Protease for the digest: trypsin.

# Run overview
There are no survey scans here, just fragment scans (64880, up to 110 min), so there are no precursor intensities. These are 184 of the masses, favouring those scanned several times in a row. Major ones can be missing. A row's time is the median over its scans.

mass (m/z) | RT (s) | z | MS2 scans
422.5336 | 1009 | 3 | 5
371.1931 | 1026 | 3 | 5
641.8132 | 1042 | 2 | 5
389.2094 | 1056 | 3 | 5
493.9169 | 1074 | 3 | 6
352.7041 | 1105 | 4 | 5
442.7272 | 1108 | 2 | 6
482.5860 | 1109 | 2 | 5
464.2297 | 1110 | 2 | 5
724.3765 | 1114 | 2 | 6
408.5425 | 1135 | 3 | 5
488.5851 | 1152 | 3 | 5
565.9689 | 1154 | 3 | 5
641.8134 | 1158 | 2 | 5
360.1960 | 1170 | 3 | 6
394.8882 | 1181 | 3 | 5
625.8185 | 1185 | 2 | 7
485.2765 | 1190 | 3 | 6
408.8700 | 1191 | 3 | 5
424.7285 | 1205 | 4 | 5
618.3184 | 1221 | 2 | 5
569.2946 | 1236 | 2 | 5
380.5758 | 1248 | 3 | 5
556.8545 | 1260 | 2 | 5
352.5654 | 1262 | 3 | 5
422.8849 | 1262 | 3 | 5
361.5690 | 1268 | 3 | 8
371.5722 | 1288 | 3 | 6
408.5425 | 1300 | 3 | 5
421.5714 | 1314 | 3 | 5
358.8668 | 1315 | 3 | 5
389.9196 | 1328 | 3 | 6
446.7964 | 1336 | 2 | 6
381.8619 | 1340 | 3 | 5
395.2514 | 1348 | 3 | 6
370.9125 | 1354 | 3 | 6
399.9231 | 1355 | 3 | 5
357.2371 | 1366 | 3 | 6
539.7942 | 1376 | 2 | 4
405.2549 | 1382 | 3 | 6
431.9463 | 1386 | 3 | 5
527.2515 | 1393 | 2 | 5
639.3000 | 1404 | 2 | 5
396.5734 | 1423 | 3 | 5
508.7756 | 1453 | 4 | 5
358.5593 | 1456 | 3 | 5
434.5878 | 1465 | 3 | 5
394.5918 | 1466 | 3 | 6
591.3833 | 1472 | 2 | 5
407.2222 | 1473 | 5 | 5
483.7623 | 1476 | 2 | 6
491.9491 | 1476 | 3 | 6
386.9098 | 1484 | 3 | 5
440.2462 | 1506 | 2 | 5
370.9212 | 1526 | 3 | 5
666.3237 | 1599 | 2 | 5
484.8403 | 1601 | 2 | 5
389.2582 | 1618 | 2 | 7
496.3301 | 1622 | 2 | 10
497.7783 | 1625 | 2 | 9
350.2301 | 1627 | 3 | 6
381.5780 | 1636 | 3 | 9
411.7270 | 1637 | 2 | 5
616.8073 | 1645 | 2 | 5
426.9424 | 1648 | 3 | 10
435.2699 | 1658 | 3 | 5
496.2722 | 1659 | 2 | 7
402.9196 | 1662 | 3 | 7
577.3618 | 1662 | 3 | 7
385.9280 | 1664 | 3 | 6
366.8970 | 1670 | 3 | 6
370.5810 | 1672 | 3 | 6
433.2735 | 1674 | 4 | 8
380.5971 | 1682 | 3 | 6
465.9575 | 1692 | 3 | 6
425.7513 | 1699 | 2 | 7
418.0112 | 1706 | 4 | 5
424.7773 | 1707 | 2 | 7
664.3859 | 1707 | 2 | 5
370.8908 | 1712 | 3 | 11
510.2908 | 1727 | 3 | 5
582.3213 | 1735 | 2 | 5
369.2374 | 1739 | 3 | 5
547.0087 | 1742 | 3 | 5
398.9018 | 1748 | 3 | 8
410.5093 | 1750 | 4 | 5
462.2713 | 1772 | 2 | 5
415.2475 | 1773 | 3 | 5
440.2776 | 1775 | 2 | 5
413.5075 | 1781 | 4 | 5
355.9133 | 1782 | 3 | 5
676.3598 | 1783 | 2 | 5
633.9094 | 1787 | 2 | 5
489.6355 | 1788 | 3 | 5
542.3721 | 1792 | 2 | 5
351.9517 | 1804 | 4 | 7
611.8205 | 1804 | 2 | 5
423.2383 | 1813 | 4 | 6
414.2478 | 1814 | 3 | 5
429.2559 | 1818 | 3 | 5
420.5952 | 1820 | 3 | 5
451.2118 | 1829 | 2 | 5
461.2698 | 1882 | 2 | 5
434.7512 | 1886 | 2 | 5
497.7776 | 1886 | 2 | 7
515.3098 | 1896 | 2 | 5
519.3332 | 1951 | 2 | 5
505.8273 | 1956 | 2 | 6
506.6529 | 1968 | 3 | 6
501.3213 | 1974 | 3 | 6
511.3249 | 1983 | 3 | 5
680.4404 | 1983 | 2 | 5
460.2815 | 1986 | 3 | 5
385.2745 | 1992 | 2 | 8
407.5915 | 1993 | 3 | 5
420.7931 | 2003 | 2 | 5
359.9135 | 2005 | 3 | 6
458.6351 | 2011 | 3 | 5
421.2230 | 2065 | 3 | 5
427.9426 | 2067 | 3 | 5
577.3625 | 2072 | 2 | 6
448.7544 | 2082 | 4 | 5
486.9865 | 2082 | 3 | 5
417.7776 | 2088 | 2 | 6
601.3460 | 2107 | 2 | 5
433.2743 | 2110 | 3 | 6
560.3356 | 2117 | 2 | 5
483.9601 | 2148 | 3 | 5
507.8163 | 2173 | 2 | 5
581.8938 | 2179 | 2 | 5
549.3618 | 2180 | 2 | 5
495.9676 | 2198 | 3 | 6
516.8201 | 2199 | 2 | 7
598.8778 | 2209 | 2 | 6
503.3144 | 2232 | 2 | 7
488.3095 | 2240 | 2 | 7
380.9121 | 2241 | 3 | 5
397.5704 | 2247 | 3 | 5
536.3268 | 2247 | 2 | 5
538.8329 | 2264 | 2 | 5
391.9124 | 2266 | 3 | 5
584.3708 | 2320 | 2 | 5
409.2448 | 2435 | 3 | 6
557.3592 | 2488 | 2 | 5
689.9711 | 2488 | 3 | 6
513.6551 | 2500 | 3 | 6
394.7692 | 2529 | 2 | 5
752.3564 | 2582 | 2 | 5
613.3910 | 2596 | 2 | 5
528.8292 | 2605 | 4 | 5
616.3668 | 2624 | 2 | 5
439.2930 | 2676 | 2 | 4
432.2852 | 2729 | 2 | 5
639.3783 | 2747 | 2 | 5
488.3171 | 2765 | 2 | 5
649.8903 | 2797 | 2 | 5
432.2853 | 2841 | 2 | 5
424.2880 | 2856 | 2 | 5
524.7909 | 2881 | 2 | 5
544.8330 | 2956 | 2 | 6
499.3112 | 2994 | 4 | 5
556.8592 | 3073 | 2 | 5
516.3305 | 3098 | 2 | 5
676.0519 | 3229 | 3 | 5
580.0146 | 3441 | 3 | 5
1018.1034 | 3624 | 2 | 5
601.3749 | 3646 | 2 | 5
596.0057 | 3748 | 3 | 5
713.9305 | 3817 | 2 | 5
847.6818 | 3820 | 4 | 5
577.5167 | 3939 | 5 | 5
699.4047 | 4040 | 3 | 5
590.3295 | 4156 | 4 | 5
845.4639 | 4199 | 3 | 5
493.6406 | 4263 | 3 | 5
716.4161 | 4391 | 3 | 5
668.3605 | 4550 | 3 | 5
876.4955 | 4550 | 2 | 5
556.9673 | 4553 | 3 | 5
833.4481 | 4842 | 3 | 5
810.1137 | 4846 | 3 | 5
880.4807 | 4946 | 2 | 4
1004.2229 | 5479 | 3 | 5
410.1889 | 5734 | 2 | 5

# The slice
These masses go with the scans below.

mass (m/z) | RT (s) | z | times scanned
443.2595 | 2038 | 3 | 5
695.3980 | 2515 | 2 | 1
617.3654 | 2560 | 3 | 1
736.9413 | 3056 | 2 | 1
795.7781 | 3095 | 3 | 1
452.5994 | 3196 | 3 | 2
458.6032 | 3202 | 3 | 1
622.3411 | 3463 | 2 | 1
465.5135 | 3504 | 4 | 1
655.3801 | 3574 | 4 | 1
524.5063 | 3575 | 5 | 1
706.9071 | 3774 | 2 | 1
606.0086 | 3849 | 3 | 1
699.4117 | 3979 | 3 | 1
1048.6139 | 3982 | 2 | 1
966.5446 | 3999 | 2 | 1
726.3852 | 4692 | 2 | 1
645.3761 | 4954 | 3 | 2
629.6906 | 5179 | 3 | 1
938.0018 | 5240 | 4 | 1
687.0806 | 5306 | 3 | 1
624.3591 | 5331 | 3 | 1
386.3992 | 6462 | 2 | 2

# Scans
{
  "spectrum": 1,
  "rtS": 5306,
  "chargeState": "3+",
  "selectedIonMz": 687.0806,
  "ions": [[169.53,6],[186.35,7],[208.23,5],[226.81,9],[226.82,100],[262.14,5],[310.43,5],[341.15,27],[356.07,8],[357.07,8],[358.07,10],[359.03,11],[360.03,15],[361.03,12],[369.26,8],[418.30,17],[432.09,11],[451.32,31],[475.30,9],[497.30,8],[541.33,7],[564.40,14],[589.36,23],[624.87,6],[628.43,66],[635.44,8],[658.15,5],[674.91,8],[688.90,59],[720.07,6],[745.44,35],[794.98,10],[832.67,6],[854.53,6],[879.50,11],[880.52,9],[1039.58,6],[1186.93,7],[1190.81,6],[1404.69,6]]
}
Peptide matches:
1. [+304.2071]-LPIPENLVDEAIK[+304.2071] | confident
Annotation: 451.32 -> y1 +K[+304.2071], 564.40 -> y2 +I, 635.44 -> y3 +A, 418.30 -> b1 +[+304.2071]-L, 628.43 -> b3 +PI, 854.53 -> b5 +PE, 341.15 -> int. PEN

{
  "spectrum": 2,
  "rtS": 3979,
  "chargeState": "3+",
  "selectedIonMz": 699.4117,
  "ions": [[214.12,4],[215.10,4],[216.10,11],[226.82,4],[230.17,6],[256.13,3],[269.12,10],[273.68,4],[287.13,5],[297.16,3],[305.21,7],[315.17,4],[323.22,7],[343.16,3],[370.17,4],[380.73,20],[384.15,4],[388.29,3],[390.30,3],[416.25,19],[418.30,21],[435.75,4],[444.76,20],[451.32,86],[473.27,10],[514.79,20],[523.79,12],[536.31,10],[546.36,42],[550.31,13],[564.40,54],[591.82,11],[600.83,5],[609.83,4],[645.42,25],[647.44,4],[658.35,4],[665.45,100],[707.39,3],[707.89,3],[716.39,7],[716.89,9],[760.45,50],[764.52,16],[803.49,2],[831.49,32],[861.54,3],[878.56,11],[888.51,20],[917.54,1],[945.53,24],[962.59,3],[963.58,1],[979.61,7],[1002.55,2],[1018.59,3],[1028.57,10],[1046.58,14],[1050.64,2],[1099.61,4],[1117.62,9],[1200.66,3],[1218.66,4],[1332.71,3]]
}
Peptide matches:
1. [+304.2071]-LQVDAGGTATNVTLK[+304.2071] | confident
Annotation: 451.32 -> y1 +K[+304.2071], 564.40 -> y2 +L, 665.45 -> y3 +T, 764.52 -> y4 +V, 878.56 -> y5 +N, 979.61 -> y6 +T, 1050.64 -> y7 +A, 418.30 -> b1 +[+304.2071]-L, 546.36 -> b2 +Q, 645.42 -> b3 +V, 760.45 -> b4 +D, 831.49 -> b5 +A, 888.51 -> b6 +G, 945.53 -> b7 +G, 1046.58 -> b8 +T, 1117.62 -> b9 +A, 1218.66 -> b10 +T, 1332.71 -> b11 +N, 647.44 -> y3-H2O, 861.54 -> y5-NH3, 962.59 -> y6-NH3, 1028.57 -> b8-H2O, 1099.61 -> b9-H2O, 1200.66 -> b10-H2O, 390.30 -> a1, 803.49 -> a5, 917.54 -> a7, 1018.59 -> a8, 214.12 -> int. NV, 215.10 -> int. VD, 216.10 -> int. TN, 269.12 -> int. ATN-H2O, 287.13 -> int. ATN, 297.16 -> int. TNV-H2O, 315.17 -> int. TNV, 343.16 -> int. QVD, 305.21 -> intact tag

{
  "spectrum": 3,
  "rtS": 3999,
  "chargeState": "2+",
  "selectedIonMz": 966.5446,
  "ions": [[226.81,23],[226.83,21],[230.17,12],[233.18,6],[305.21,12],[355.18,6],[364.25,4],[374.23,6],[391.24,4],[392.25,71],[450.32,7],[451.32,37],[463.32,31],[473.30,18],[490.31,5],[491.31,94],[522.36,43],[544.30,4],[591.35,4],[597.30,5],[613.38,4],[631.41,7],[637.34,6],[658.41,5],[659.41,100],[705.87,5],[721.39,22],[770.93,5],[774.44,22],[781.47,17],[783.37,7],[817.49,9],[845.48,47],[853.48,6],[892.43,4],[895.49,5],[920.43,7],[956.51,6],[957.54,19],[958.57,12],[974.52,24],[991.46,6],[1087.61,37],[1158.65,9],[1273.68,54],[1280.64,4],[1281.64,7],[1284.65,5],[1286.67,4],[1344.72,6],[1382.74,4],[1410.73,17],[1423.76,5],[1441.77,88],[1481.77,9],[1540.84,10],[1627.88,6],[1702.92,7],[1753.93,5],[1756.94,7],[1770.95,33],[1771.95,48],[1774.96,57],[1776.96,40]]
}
Peptide matches:
1. [+304.2071]-SVPAWLEADHAK[+304.2071] | confident
Annotation: 451.32 -> y1 +K[+304.2071], 522.36 -> y2 +A, 774.44 -> y4 +DH, 974.52 -> y6 +EA, 544.30 -> y7²⁺ +L, 637.34 -> y8²⁺ +W, 1344.72 -> y9 +A, 1441.77 -> y10 +P, 721.39 -> y10²⁺, 1540.84 -> y11 +V, 770.93 -> y11²⁺, 392.25 -> b1 +[+304.2071]-S, 491.31 -> b2 +V, 845.48 -> b5 +PAW, 958.57 -> b6 +L, 1087.61 -> b7 +E, 1158.65 -> b8 +A, 1273.68 -> b9 +D, 1410.73 -> b10 +H, 705.87 -> b10²⁺, 1481.77 -> b11 +A, 956.51 -> y6-H2O, 1423.76 -> y10-H2O, 473.30 -> b2-H2O, 364.25 -> a1, 463.32 -> a2, 817.49 -> a5, 1382.74 -> a10, 957.54 -> precursor-H2O²⁺, 355.18 -> int. PAW, 597.30 -> int. PAWLE, 305.21 -> intact tag

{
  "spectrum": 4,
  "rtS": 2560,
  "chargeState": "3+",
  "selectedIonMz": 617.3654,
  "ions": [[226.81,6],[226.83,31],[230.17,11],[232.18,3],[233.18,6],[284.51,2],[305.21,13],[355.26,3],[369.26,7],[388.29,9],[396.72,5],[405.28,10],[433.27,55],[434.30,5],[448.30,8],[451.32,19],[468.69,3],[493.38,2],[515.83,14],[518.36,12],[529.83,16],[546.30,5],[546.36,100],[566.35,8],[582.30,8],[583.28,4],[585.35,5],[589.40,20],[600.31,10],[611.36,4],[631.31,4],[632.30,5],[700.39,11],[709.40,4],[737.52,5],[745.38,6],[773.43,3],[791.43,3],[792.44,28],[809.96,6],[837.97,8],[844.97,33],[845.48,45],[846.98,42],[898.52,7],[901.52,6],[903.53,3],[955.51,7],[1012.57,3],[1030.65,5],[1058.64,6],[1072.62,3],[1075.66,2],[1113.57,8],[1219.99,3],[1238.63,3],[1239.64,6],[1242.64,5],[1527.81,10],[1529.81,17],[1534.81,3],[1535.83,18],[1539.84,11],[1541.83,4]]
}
Peptide matches:
1. [+304.2071]-K[+304.2071]GTYPEDK[+304.2071] | confident
Annotation: 451.32 -> y1 +K[+304.2071], 566.35 -> y2 +D, 792.44 -> y4 +PE, 396.72 -> y4²⁺, 955.51 -> y5 +Y, 1113.57 -> y7 +GT, 737.52 -> b1 +[+304.2071]-K[+304.2071], 369.26 -> b1²⁺, 448.30 -> b3²⁺ +GT, 1058.64 -> b4 +Y, 529.83 -> b4²⁺, 700.39 -> b7²⁺ +PED, 1030.65 -> a4, 611.36 -> precursor-H2O³⁺, 305.21 -> intact tag

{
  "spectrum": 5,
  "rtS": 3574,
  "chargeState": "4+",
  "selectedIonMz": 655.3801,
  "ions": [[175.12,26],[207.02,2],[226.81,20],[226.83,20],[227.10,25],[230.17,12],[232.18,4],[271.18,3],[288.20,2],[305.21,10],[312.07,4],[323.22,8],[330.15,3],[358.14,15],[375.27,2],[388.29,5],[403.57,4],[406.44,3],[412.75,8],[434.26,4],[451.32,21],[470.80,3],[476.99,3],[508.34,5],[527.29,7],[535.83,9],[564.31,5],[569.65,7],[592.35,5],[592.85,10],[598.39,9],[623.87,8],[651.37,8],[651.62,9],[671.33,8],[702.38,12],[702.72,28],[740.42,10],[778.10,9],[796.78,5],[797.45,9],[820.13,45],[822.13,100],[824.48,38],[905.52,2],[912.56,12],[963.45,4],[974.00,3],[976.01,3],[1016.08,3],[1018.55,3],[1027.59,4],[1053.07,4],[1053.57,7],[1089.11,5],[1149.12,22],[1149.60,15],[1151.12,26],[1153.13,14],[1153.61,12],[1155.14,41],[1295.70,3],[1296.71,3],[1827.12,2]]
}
Peptide matches:
1. [+304.2071]-EK[+304.2071]GFHVERDQVGNILIR | probable
Annotation: 175.12 -> y1 +R, 288.20 -> y2 +I, 912.56 -> y8, 1027.59 -> y9 +D, 592.35 -> y10²⁺ +R, 434.26 -> b1 +[+304.2071]-E, 535.83 -> b4²⁺ +K[+304.2071]GF, 569.65 -> b9³⁺, 1053.07 -> b13²⁺, 702.38 -> b13³⁺, 271.18 -> y2-NH3, 1295.70 -> y11-NH3, 305.21 -> intact tag, 702.72 -> b13³⁺ M+1, 1053.57 -> b13²⁺ M+1, 1296.71 -> y11-NH3 M+1

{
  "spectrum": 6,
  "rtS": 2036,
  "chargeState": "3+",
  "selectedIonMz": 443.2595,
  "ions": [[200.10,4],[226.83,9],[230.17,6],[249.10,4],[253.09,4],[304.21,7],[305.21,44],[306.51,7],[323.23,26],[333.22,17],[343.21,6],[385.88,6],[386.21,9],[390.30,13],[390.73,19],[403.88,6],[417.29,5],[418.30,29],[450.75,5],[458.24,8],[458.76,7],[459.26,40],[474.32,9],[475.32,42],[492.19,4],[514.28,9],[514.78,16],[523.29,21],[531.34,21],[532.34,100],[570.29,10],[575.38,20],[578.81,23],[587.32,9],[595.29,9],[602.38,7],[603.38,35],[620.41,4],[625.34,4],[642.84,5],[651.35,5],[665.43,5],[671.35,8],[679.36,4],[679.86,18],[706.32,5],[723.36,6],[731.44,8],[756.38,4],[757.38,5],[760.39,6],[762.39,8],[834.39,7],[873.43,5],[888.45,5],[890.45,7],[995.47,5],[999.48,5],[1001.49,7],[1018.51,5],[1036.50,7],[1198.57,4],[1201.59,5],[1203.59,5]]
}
Peptide matches:
1. [+304.2071]-LGEALEHVR | likely
Annotation: 418.30 -> b1 +[+304.2071]-L, 475.32 -> b2 +G, 390.30 -> a1, 305.21 -> intact tag

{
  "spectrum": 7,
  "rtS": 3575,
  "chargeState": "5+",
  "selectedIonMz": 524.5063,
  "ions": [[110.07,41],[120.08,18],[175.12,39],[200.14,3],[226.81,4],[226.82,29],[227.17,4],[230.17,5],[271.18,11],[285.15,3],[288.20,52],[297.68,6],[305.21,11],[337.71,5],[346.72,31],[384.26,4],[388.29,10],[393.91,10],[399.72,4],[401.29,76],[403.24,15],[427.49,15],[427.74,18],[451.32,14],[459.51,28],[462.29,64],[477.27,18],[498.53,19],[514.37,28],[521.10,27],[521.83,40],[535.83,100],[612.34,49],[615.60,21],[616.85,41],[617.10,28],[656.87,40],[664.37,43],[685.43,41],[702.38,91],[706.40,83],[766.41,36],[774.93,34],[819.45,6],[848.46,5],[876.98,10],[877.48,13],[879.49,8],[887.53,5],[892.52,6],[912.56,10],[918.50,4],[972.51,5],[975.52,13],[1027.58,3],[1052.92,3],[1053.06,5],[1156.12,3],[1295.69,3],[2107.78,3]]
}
Same neutral mass as scan 5, in a different charge state and at about the same time. Recurring here: scan 5's b4²⁺, b13²⁺, b13³⁺, y1, y2, y8 and y9.
Peptide matches:
1. [+304.2071]-EK[+304.2071]GFHVERDQVGNILIR | confident
Annotation: 175.12 -> y1 +R, 288.20 -> y2 +I, 401.29 -> y3 +L, 514.37 -> y4 +I, 685.43 -> y6 +GN, 912.56 -> y8 +QV, 1027.58 -> y9 +D, 656.87 -> y11²⁺ +ER, 706.40 -> y12²⁺ +V, 774.93 -> y13²⁺ +H, 848.46 -> y14²⁺ +F, 876.98 -> y15²⁺ +G, 462.29 -> b3²⁺ +[+304.2071]-EK[+304.2071]G, 535.83 -> b4²⁺ +F, 403.24 -> b5³⁺ +H, 612.34 -> b10³⁺, 664.37 -> b12³⁺ +VG, 1053.06 -> b13²⁺ +N, 702.38 -> b13³⁺, 271.18 -> y2-NH3, 384.26 -> y3-NH3, 521.10 -> precursor-NH3⁵⁺, 227.17 -> int. IL, 285.15 -> int. QVG, 110.07 -> imm H, 120.08 -> imm F, 305.21 -> intact tag, 877.48 -> y15²⁺ M+1

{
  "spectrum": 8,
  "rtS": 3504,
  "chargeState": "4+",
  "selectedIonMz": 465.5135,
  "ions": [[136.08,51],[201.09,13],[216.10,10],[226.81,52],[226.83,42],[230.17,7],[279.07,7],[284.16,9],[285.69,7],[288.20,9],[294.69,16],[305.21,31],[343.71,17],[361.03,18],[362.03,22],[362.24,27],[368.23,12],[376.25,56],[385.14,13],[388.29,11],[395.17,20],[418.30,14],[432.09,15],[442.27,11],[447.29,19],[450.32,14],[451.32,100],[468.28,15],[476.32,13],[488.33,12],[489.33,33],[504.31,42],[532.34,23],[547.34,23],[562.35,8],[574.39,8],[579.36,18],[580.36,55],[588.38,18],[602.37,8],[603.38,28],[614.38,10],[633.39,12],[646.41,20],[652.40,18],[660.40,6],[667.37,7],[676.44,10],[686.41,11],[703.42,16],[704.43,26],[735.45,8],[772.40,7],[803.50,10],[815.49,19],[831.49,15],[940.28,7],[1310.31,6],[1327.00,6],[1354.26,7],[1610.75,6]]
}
Peptide matches:
1. [+304.2071]-AAGYTNIEFHK[+304.2071] | confident
Annotation: 451.32 -> y1 +K[+304.2071], 588.38 -> y2 +H, 294.69 -> y2²⁺, 735.45 -> y3 +F, 368.23 -> y3²⁺, 376.25 -> b1 +[+304.2071]-A, 447.29 -> b2 +A, 504.31 -> b3 +G, 667.37 -> b4 +Y, 136.08 -> imm Y, 305.21 -> intact tag

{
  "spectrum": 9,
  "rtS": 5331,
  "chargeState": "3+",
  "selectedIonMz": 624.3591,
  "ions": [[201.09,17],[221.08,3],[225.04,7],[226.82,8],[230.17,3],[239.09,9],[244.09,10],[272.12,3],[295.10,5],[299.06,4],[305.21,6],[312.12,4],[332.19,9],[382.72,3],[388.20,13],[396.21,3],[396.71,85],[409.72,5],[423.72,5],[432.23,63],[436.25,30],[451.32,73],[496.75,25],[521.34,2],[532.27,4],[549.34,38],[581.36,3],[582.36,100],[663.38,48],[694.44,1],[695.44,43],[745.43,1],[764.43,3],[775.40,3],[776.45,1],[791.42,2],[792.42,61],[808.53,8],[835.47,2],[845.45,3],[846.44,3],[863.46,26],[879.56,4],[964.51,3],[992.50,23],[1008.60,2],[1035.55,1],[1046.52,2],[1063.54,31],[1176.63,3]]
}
Peptide matches:
1. [+304.2071]-MINEAEALLMK[+304.2071] | confident
Annotation: 451.32 -> y1 +K[+304.2071], 582.36 -> y2 +M, 695.44 -> y3 +L, 808.53 -> y4 +L, 879.56 -> y5 +A, 1008.60 -> y6 +E, 436.25 -> b1 +[+304.2071]-M, 549.34 -> b2 +I, 663.38 -> b3 +N, 792.42 -> b4 +E, 863.46 -> b5 +A, 992.50 -> b6 +E, 1063.54 -> b7 +A, 1176.63 -> b8 +L, 775.40 -> b4-NH3, 845.45 -> b5-H2O, 1046.52 -> b7-NH3, 521.34 -> a2, 764.43 -> a4, 835.47 -> a5, 964.51 -> a6, 1035.55 -> a7, 201.09 -> int. EA, 244.09 -> int. NE, 272.12 -> int. AEA, 305.21 -> intact tag

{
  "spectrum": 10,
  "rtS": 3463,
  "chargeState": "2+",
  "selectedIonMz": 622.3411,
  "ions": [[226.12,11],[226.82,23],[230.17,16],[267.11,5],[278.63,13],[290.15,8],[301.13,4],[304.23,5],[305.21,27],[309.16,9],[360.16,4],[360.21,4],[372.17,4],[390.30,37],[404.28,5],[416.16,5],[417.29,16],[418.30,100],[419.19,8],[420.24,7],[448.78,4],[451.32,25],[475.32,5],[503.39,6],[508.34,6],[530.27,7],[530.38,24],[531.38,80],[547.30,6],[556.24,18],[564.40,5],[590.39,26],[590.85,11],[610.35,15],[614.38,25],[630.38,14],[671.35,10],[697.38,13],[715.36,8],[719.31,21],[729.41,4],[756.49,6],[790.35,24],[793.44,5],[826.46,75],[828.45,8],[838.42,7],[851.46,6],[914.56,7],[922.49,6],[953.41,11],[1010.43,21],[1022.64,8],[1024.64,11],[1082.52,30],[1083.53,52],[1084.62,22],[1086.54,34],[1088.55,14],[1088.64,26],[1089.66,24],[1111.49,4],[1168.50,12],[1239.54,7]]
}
Peptide matches:
1. [+304.2071]-TGFSPGAFR | likely
Annotation: 547.30 -> y5, 838.42 -> y8 +GFS, 610.35 -> b3 +[+304.2071]-TGF, 697.38 -> b4 +S, 851.46 -> b6 +PG, 922.49 -> b7 +A, 530.27 -> y5-NH3, 309.16 -> y6-NH3²⁺, 305.21 -> intact tag

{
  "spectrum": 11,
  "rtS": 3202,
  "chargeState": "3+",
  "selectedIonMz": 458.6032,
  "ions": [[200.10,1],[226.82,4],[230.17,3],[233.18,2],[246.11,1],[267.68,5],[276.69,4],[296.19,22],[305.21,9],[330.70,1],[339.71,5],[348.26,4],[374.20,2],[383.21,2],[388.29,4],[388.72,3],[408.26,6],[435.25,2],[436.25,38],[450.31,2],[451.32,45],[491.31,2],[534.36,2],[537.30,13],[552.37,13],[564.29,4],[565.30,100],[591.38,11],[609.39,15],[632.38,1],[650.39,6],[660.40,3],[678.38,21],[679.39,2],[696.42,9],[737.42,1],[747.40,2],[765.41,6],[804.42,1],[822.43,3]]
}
Peptide matches:
1. [+304.2071]-MELSGTK[+304.2071] | confident
Annotation: 451.32 -> y1 +K[+304.2071], 552.37 -> y2 +T, 276.69 -> y2²⁺, 609.39 -> y3 +G, 696.42 -> y4 +S, 436.25 -> b1 +[+304.2071]-M, 565.30 -> b2 +E, 678.38 -> b3 +L, 765.41 -> b4 +S, 822.43 -> b5 +G, 534.36 -> y2-H2O, 267.68 -> y2-H2O²⁺, 591.38 -> y3-H2O, 296.19 -> y3-H2O²⁺, 679.39 -> y4-NH3, 339.71 -> y4-H2O²⁺, 747.40 -> b4-H2O, 804.42 -> b5-H2O, 408.26 -> a1, 537.30 -> a2, 650.39 -> a3, 737.42 -> a4, 246.11 -> int. SGT, 305.21 -> intact tag

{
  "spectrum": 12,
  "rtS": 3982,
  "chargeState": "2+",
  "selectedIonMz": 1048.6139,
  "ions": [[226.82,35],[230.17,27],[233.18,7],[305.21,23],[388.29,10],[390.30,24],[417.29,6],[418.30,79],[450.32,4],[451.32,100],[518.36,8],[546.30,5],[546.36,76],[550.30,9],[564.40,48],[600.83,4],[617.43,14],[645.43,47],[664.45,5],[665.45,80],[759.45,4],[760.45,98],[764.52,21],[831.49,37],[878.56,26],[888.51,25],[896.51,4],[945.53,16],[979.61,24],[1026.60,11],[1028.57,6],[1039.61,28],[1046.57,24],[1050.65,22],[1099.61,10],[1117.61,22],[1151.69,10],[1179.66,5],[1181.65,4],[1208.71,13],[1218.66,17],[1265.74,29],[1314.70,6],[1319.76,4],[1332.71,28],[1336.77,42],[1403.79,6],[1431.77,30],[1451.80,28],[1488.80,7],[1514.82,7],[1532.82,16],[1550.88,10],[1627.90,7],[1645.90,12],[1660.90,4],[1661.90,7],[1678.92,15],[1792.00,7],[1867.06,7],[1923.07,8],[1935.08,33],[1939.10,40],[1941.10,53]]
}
The same neutral mass as scan 2, at another charge and at about the same time. Shared peaks include that scan's b11, y1, y2, y3, y4, y5, y6 and y7.
Peptide matches:
1. [+304.2071]-LQVDAGGTATNVTLK[+304.2071] | confident
Annotation: 451.32 -> y1 +K[+304.2071], 564.40 -> y2 +L, 665.45 -> y3 +T, 764.52 -> y4 +V, 878.56 -> y5 +N, 979.61 -> y6 +T, 1050.65 -> y7 +A, 1151.69 -> y8 +T, 1208.71 -> y9 +G, 1265.74 -> y10 +G, 1336.77 -> y11 +A, 1451.80 -> y12 +D, 1550.88 -> y13 +V, 1678.92 -> y14 +Q, 418.30 -> b1 +[+304.2071]-L, 546.36 -> b2 +Q, 645.43 -> b3 +V, 760.45 -> b4 +D, 831.49 -> b5 +A, 888.51 -> b6 +G, 945.53 -> b7 +G, 1046.57 -> b8 +T, 1117.61 -> b9 +A, 1218.66 -> b10 +T, 1332.71 -> b11 +N, 1431.77 -> b12 +V, 1532.82 -> b13 +T, 1645.90 -> b14 +L, 1319.76 -> y11-NH3, 1660.90 -> y14-H2O, 1661.90 -> y14-NH3, 1028.57 -> b8-H2O, 1099.61 -> b9-H2O, 1314.70 -> b11-H2O, 1514.82 -> b13-H2O, 1627.90 -> b14-H2O, 390.30 -> a1, 518.36 -> a2, 617.43 -> a3, 1403.79 -> a12, 1039.61 -> precursor-H2O²⁺, 305.21 -> intact tag

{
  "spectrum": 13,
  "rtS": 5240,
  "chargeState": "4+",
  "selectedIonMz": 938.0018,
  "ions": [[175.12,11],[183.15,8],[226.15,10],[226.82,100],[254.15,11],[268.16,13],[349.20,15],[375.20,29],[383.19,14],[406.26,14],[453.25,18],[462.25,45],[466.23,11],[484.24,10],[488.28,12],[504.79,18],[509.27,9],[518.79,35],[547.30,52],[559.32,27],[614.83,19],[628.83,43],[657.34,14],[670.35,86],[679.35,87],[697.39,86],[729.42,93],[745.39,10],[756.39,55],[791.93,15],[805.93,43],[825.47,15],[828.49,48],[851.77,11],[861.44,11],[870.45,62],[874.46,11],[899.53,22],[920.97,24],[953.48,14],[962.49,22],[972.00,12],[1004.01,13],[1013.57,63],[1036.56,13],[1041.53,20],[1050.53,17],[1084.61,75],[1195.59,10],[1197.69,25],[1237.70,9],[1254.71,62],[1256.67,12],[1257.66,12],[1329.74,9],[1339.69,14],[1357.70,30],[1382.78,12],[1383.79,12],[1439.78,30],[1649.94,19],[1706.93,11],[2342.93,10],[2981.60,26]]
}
Peptide matches:
1. [+304.2071]-TPGHPEIGYTPGVETTTGPLGQGLANAVGLAIAER | confident
Annotation: 175.12 -> y1 +R, 375.20 -> y3 +AE, 488.28 -> y4 +I, 559.32 -> y5 +A, 729.42 -> y7 +GL, 828.49 -> y8 +V, 899.53 -> y9 +A, 1013.57 -> y10 +N, 1084.61 -> y11 +A, 1197.69 -> y12 +L, 1254.71 -> y13 +G, 1382.78 -> y14 +Q, 1439.78 -> y15 +G, 1649.94 -> y17 +PL, 825.47 -> y17²⁺, 1706.93 -> y18 +G, 406.26 -> b1 +[+304.2071]-T, 697.39 -> b4 +PGH, 349.20 -> b4²⁺, 462.25 -> b6²⁺ +PE, 1036.56 -> b7 +I, 518.79 -> b7²⁺, 547.30 -> b8²⁺ +G, 1256.67 -> b9 +Y, 628.83 -> b9²⁺, 1357.70 -> b10 +T, 679.35 -> b10²⁺, 756.39 -> b12²⁺ +PG, 805.93 -> b13²⁺ +V, 870.45 -> b14²⁺ +E, 920.97 -> b15²⁺ +T, 1050.53 -> b18²⁺ +TTG, 1237.70 -> y13-NH3, 453.25 -> b6-H2O²⁺, 1339.69 -> b10-H2O, 670.35 -> b10-H2O²⁺, 861.44 -> b14-H2O²⁺, 962.49 -> b16-H2O²⁺, 1041.53 -> b18-H2O²⁺, 254.15 -> int. PGV, 268.16 -> int. GPL, 383.19 -> int. PGVE, 484.24 -> int. PGVET, 1383.79 -> y14 M+1

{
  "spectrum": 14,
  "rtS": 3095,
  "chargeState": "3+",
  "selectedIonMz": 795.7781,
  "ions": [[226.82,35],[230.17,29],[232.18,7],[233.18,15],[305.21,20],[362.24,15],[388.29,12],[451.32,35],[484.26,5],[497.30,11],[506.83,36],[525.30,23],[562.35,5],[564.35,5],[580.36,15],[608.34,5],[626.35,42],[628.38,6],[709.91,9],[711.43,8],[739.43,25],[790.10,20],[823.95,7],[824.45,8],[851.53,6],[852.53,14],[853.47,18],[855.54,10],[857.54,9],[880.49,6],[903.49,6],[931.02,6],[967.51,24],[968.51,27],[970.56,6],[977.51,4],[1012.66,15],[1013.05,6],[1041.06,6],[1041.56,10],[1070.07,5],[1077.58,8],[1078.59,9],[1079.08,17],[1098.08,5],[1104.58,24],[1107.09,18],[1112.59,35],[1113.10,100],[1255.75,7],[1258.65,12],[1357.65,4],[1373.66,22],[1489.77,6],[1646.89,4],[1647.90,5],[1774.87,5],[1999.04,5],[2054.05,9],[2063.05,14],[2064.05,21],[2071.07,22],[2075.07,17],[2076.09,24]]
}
Peptide matches:
1. [+304.2071]-GYTINNYQDK[+304.2071]EK[+304.2071] | confident
Annotation: 451.32 -> y1 +K[+304.2071], 580.36 -> y2 +E, 1012.66 -> y3 +K[+304.2071], 506.83 -> y3²⁺, 564.35 -> y4²⁺ +D, 1255.75 -> y5 +Q, 628.38 -> y5²⁺, 709.91 -> y6²⁺ +Y, 1646.89 -> y8 +NN, 823.95 -> y8²⁺, 880.49 -> y9²⁺ +I, 931.02 -> y10²⁺ +T, 362.24 -> b1 +[+304.2071]-G, 525.30 -> b2 +Y, 626.35 -> b3 +T, 739.43 -> b4 +I, 853.47 -> b5 +N, 967.51 -> b6 +N, 1258.65 -> b8 +YQ, 1373.66 -> b9 +D, 903.49 -> b10²⁺ +K[+304.2071], 562.35 -> y2-H2O, 608.34 -> b3-H2O, 497.30 -> a2, 711.43 -> a4, 790.10 -> precursor-NH3³⁺, 305.21 -> intact tag, 824.45 -> y8²⁺ M+1, 968.51 -> b6 M+1, 1647.90 -> y8 M+1

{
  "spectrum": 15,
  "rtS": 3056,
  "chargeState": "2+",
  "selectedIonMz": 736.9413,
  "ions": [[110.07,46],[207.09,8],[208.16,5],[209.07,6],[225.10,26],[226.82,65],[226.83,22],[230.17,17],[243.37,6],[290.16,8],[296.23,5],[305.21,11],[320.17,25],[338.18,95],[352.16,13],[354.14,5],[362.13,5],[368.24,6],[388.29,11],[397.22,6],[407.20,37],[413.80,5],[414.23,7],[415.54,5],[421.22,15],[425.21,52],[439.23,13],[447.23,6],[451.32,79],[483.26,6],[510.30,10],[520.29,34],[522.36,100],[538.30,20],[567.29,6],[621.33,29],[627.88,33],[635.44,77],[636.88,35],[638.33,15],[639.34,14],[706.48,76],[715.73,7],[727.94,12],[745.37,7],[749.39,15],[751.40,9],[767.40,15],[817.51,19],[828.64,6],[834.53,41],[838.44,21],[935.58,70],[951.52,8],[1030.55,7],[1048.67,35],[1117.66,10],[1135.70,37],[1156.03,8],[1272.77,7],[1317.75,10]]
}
Peptide matches:
1. TVHSLTQALAK[+304.2071] | confident
Annotation: 451.32 -> y1 +K[+304.2071], 522.36 -> y2 +A, 635.44 -> y3 +L, 706.48 -> y4 +A, 834.53 -> y5 +Q, 935.58 -> y6 +T, 1048.67 -> y7 +L, 1135.70 -> y8 +S, 1272.77 -> y9 +H, 636.88 -> y9²⁺, 338.18 -> b3 +TVH, 425.21 -> b4 +S, 538.30 -> b5 +L, 639.34 -> b6 +T, 320.17 -> b6²⁺, 767.40 -> b7 +Q, 838.44 -> b8 +A, 951.52 -> b9 +L, 817.51 -> y5-NH3, 627.88 -> y9-H2O²⁺, 407.20 -> b4-H2O, 520.29 -> b5-H2O, 621.33 -> b6-H2O, 749.39 -> b7-H2O, 397.22 -> a4, 510.30 -> a5, 727.94 -> precursor-H2O²⁺, 207.09 -> int. HS-H2O, 225.10 -> int. HS, 414.23 -> int. LTQA, 439.23 -> int. HSLT, 110.07 -> imm H, 305.21 -> intact tag

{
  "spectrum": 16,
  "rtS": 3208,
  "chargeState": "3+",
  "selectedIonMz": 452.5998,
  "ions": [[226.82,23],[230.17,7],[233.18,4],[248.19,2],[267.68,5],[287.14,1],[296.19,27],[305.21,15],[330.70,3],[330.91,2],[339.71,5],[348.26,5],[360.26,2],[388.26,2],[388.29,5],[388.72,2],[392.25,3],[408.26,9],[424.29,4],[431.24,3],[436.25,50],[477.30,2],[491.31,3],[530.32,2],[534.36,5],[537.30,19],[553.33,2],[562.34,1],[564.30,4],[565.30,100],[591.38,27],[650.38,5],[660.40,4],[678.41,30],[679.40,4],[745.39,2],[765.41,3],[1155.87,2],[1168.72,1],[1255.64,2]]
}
Relative to scan 11, this peptide measures about 18.01 Da lighter. Shared peaks include that scan's b1, b2 and b4. Shifted by that mass, divided by the ion's charge: scan 11's y2 to 534.36, y2²⁺ to 267.68, y3 to 591.38, y4 to 678.41.
Peptide matches:
1. [+304.2071]-MELSGT[-18.0106]K[+304.2071] | probable
Annotation: 534.36 -> y2 +T[-18.0106]K[+304.2071], 267.68 -> y2²⁺, 591.38 -> y3 +G, 296.19 -> y3²⁺, 678.41 -> y4 +S, 339.71 -> y4²⁺, 436.25 -> b1 +[+304.2071]-M, 565.30 -> b2 +E, 765.41 -> b4 +LS, 660.40 -> y4-H2O, 330.70 -> y4-H2O²⁺, 408.26 -> a1, 537.30 -> a2, 650.38 -> a3, 305.21 -> intact tag

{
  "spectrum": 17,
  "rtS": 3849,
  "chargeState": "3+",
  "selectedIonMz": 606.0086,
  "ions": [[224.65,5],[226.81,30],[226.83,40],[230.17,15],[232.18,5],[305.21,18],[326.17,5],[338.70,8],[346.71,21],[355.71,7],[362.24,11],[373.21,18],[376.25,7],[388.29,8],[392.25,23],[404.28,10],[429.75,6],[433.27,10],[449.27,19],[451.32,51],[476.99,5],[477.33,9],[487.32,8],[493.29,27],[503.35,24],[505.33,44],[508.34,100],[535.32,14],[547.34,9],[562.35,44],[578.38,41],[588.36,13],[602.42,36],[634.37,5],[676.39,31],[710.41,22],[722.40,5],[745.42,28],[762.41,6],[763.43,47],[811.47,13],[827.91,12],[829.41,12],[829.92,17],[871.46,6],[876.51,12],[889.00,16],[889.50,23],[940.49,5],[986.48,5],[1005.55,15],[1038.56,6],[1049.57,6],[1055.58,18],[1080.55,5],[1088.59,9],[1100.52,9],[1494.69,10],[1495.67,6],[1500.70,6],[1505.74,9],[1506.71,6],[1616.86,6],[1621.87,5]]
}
Peptide matches:
1. [+304.2071]-GSINSLETW[+15.9949]GK[+304.2071] | probable
Annotation: 451.32 -> y1 +K[+304.2071], 508.34 -> y2 +G, 710.41 -> y3 +W[+15.9949], 355.71 -> y3²⁺, 811.47 -> y4 +T, 362.24 -> b1 +[+304.2071]-G, 449.27 -> b2 +S, 562.35 -> b3 +I, 676.39 -> b4 +N, 763.43 -> b5 +S, 876.51 -> b6 +L, 1005.55 -> b7 +E, 745.42 -> b5-H2O, 1088.59 -> b8-H2O, 305.21 -> intact tag

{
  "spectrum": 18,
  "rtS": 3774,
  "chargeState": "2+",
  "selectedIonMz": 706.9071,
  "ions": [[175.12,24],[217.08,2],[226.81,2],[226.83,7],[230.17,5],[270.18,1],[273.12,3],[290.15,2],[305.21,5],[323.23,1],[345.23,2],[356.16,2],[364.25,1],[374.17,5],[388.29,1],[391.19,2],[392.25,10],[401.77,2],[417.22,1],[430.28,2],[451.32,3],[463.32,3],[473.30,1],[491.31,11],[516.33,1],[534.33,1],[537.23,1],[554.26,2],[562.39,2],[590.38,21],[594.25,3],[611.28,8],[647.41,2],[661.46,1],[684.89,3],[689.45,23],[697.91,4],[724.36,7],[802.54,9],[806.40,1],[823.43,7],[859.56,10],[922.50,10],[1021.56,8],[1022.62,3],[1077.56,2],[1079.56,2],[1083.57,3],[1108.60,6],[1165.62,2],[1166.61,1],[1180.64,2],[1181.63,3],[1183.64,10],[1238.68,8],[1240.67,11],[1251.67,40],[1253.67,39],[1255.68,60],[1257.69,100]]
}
Peptide matches:
1. [+304.2071]-SVVVLGYTDR | confident
Annotation: 175.12 -> y1 +R, 290.15 -> y2 +D, 391.19 -> y3 +T, 554.26 -> y4 +Y, 611.28 -> y5 +G, 724.36 -> y6 +L, 823.43 -> y7 +V, 922.50 -> y8 +V, 1021.56 -> y9 +V, 392.25 -> b1 +[+304.2071]-S, 491.31 -> b2 +V, 590.38 -> b3 +V, 689.45 -> b4 +V, 802.54 -> b5 +L, 859.56 -> b6 +G, 1022.62 -> b7 +Y, 1238.68 -> b9 +TD, 273.12 -> y2-NH3, 374.17 -> y3-NH3, 537.23 -> y4-NH3, 594.25 -> y5-NH3, 806.40 -> y7-NH3, 473.30 -> b2-H2O, 364.25 -> a1, 463.32 -> a2, 562.39 -> a3, 661.46 -> a4, 697.91 -> precursor-H2O²⁺, 270.18 -> int. VLG, 305.21 -> intact tag

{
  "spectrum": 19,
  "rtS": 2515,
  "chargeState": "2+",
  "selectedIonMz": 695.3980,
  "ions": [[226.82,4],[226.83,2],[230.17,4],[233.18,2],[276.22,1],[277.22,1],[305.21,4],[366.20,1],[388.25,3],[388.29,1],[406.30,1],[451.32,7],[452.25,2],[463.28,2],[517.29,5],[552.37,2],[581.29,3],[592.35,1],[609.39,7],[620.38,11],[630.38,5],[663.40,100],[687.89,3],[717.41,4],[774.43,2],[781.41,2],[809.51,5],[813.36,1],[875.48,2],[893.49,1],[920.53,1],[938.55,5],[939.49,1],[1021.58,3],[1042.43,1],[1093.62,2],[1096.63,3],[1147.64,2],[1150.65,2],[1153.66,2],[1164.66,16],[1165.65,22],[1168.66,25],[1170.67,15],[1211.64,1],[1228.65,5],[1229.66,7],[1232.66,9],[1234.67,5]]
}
Compared with scan 11, the neutral mass is about 15.99 Da heavier. Recurring here: that scan's y1, y2 and y3. Shifted by that mass: that scan's b1 to 452.25, b2 to 581.29, b4 to 781.41.
Peptide matches:
1. [+304.2071]-M[+15.9949]ELSGTK[+304.2071] | probable
Annotation: 451.32 -> y1 +K[+304.2071], 552.37 -> y2 +T, 609.39 -> y3 +G, 809.51 -> y5 +LS, 938.55 -> y6 +E, 452.25 -> b1 +[+304.2071]-M[+15.9949], 581.29 -> b2 +E, 781.41 -> b4 +LS, 920.53 -> y6-H2O, 517.29 -> b2-CH4SO, 630.38 -> b3-CH4SO, 717.41 -> b4-CH4SO, 774.43 -> b5-CH4SO, 875.48 -> b6-CH4SO, 663.40 -> precursor-CH4SO²⁺, 305.21 -> intact tag

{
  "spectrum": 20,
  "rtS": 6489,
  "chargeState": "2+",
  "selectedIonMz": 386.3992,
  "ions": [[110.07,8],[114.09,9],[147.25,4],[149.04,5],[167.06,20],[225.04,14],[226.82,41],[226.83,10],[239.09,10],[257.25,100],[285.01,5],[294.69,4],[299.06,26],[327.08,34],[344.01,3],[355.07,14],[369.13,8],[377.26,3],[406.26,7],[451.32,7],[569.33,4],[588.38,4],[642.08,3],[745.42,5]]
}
Peptide matches: unidentified

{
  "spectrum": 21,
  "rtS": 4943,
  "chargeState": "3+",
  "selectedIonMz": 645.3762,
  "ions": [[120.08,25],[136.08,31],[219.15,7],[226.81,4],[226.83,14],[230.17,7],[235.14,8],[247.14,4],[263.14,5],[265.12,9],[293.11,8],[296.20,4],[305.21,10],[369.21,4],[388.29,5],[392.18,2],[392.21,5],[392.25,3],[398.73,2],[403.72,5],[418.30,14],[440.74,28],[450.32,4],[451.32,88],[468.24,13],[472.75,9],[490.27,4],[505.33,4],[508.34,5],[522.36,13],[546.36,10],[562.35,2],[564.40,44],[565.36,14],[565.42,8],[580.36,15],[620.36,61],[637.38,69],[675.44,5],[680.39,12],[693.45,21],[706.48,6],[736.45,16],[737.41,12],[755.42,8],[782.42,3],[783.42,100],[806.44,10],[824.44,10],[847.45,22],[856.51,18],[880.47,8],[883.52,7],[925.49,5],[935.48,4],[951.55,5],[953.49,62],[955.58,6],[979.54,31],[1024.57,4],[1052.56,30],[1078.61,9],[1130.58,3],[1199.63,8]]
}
Peptide matches:
1. [+304.2071]-SLDYPVVYELK[+304.2071] | confident
Annotation: 451.32 -> y1 +K[+304.2071], 564.40 -> y2 +L, 693.45 -> y3 +E, 856.51 -> y4 +Y, 955.58 -> y5 +V, 392.25 -> b1 +[+304.2071]-S, 505.33 -> b2 +L, 620.36 -> b3 +D, 783.42 -> b4 +Y, 880.47 -> b5 +P, 979.54 -> b6 +V, 1078.61 -> b7 +V, 675.44 -> y3-H2O, 755.42 -> a4, 951.55 -> a6, 235.14 -> int. VY-CO, 263.14 -> int. VY, 265.12 -> int. YE-CO, 293.11 -> int. YE, 296.20 -> int. PVV, 392.18 -> int. LDY, 136.08 -> imm Y, 305.21 -> intact tag

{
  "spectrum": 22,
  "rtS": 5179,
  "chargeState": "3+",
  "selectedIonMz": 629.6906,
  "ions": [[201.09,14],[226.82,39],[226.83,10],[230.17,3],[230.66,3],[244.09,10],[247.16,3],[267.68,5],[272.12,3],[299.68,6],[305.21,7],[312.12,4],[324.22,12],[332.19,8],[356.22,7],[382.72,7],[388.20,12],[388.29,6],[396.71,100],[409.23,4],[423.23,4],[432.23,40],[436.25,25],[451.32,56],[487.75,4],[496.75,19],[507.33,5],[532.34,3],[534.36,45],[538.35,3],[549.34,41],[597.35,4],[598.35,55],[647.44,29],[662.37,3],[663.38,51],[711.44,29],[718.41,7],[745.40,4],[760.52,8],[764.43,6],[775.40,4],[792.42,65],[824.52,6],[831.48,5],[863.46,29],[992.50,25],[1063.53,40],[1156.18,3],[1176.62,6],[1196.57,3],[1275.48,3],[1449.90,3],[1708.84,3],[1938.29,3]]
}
Relative to scan 9, this peptide measures about 15.99 Da heavier. The peaks in common include scan 9's b2, b3, b4, b5, b6, b7, b8 and y1. Shifted by that mass: scan 9's y2 to 598.35, y3 to 711.44, y4 to 824.52.
Peptide matches:
1. [+304.2071]-MINEAEALLM[+15.9949]K[+304.2071] | confident
Annotation: 451.32 -> y1 +K[+304.2071], 598.35 -> y2 +M[+15.9949], 299.68 -> y2²⁺, 711.44 -> y3 +L, 356.22 -> y3²⁺, 824.52 -> y4 +L, 436.25 -> b1 +[+304.2071]-M, 549.34 -> b2 +I, 663.38 -> b3 +N, 792.42 -> b4 +E, 863.46 -> b5 +A, 992.50 -> b6 +E, 1063.53 -> b7 +A, 1176.62 -> b8 +L, 534.36 -> y2-CH4SO, 267.68 -> y2-CH4SO²⁺, 647.44 -> y3-CH4SO, 324.22 -> y3-CH4SO²⁺, 760.52 -> y4-CH4SO, 775.40 -> b4-NH3, 764.43 -> a4, 201.09 -> int. EA, 244.09 -> int. NE, 272.12 -> int. AEA, 305.21 -> intact tag

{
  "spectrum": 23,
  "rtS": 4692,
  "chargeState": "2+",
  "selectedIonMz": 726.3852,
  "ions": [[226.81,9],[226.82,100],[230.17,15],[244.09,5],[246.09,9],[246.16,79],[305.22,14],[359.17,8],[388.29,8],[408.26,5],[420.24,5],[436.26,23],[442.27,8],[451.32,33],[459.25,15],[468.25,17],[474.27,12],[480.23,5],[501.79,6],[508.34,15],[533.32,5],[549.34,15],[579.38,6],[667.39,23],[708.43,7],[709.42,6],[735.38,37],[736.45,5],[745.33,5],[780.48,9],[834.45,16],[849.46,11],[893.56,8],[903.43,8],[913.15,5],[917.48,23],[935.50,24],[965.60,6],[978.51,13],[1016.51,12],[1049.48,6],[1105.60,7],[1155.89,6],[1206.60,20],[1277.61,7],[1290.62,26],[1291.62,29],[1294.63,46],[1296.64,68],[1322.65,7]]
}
Peptide matches:
1. [+304.2071]-MLWNELDAR | confident
Annotation: 246.16 -> y2 +AR, 474.27 -> y4 +LD, 359.17 -> y6²⁺ +NE, 903.43 -> y7 +W, 1016.51 -> y8 +L, 436.26 -> b1 +[+304.2071]-M, 549.34 -> b2 +L, 849.46 -> b4 +WN, 978.51 -> b5 +E, 1206.60 -> b7 +LD, 408.26 -> a1, 305.22 -> intact tag

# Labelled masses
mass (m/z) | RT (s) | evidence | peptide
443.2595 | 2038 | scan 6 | [+304.2071]-LGEALEHVR (uncertain)
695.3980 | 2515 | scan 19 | [+304.2071]-M[+15.9949]ELSGTK[+304.2071]
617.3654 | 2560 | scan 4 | [+304.2071]-K[+304.2071]GTYPEDK[+304.2071]
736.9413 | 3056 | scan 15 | TVHSLTQALAK[+304.2071]
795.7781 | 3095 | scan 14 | [+304.2071]-GYTINNYQDK[+304.2071]EK[+304.2071]
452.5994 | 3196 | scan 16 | [+304.2071]-MELSGT[-18.0106]K[+304.2071]
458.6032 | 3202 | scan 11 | [+304.2071]-MELSGTK[+304.2071]
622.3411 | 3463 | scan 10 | [+304.2071]-TGFSPGAFR (uncertain)
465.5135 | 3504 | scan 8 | [+304.2071]-AAGYTNIEFHK[+304.2071]
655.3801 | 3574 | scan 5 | [+304.2071]-EK[+304.2071]GFHVERDQVGNILIR
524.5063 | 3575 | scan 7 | [+304.2071]-EK[+304.2071]GFHVERDQVGNILIR
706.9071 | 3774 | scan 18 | [+304.2071]-SVVVLGYTDR
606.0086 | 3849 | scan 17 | [+304.2071]-GSINSLETW[+15.9949]GK[+304.2071]
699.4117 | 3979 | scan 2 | [+304.2071]-LQVDAGGTATNVTLK[+304.2071]
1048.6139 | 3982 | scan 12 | [+304.2071]-LQVDAGGTATNVTLK[+304.2071]
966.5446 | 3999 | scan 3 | [+304.2071]-SVPAWLEADHAK[+304.2071]
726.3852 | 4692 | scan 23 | [+304.2071]-MLWNELDAR
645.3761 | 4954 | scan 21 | [+304.2071]-SLDYPVVYELK[+304.2071]
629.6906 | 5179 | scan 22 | [+304.2071]-MINEAEALLM[+15.9949]K[+304.2071]
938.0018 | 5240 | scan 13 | [+304.2071]-TPGHPEIGYTPGVETTTGPLGQGLANAVGLAIAER
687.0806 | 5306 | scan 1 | [+304.2071]-LPIPENLVDEAIK[+304.2071]
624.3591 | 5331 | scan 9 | [+304.2071]-MINEAEALLMK[+304.2071]
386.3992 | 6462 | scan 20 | unknown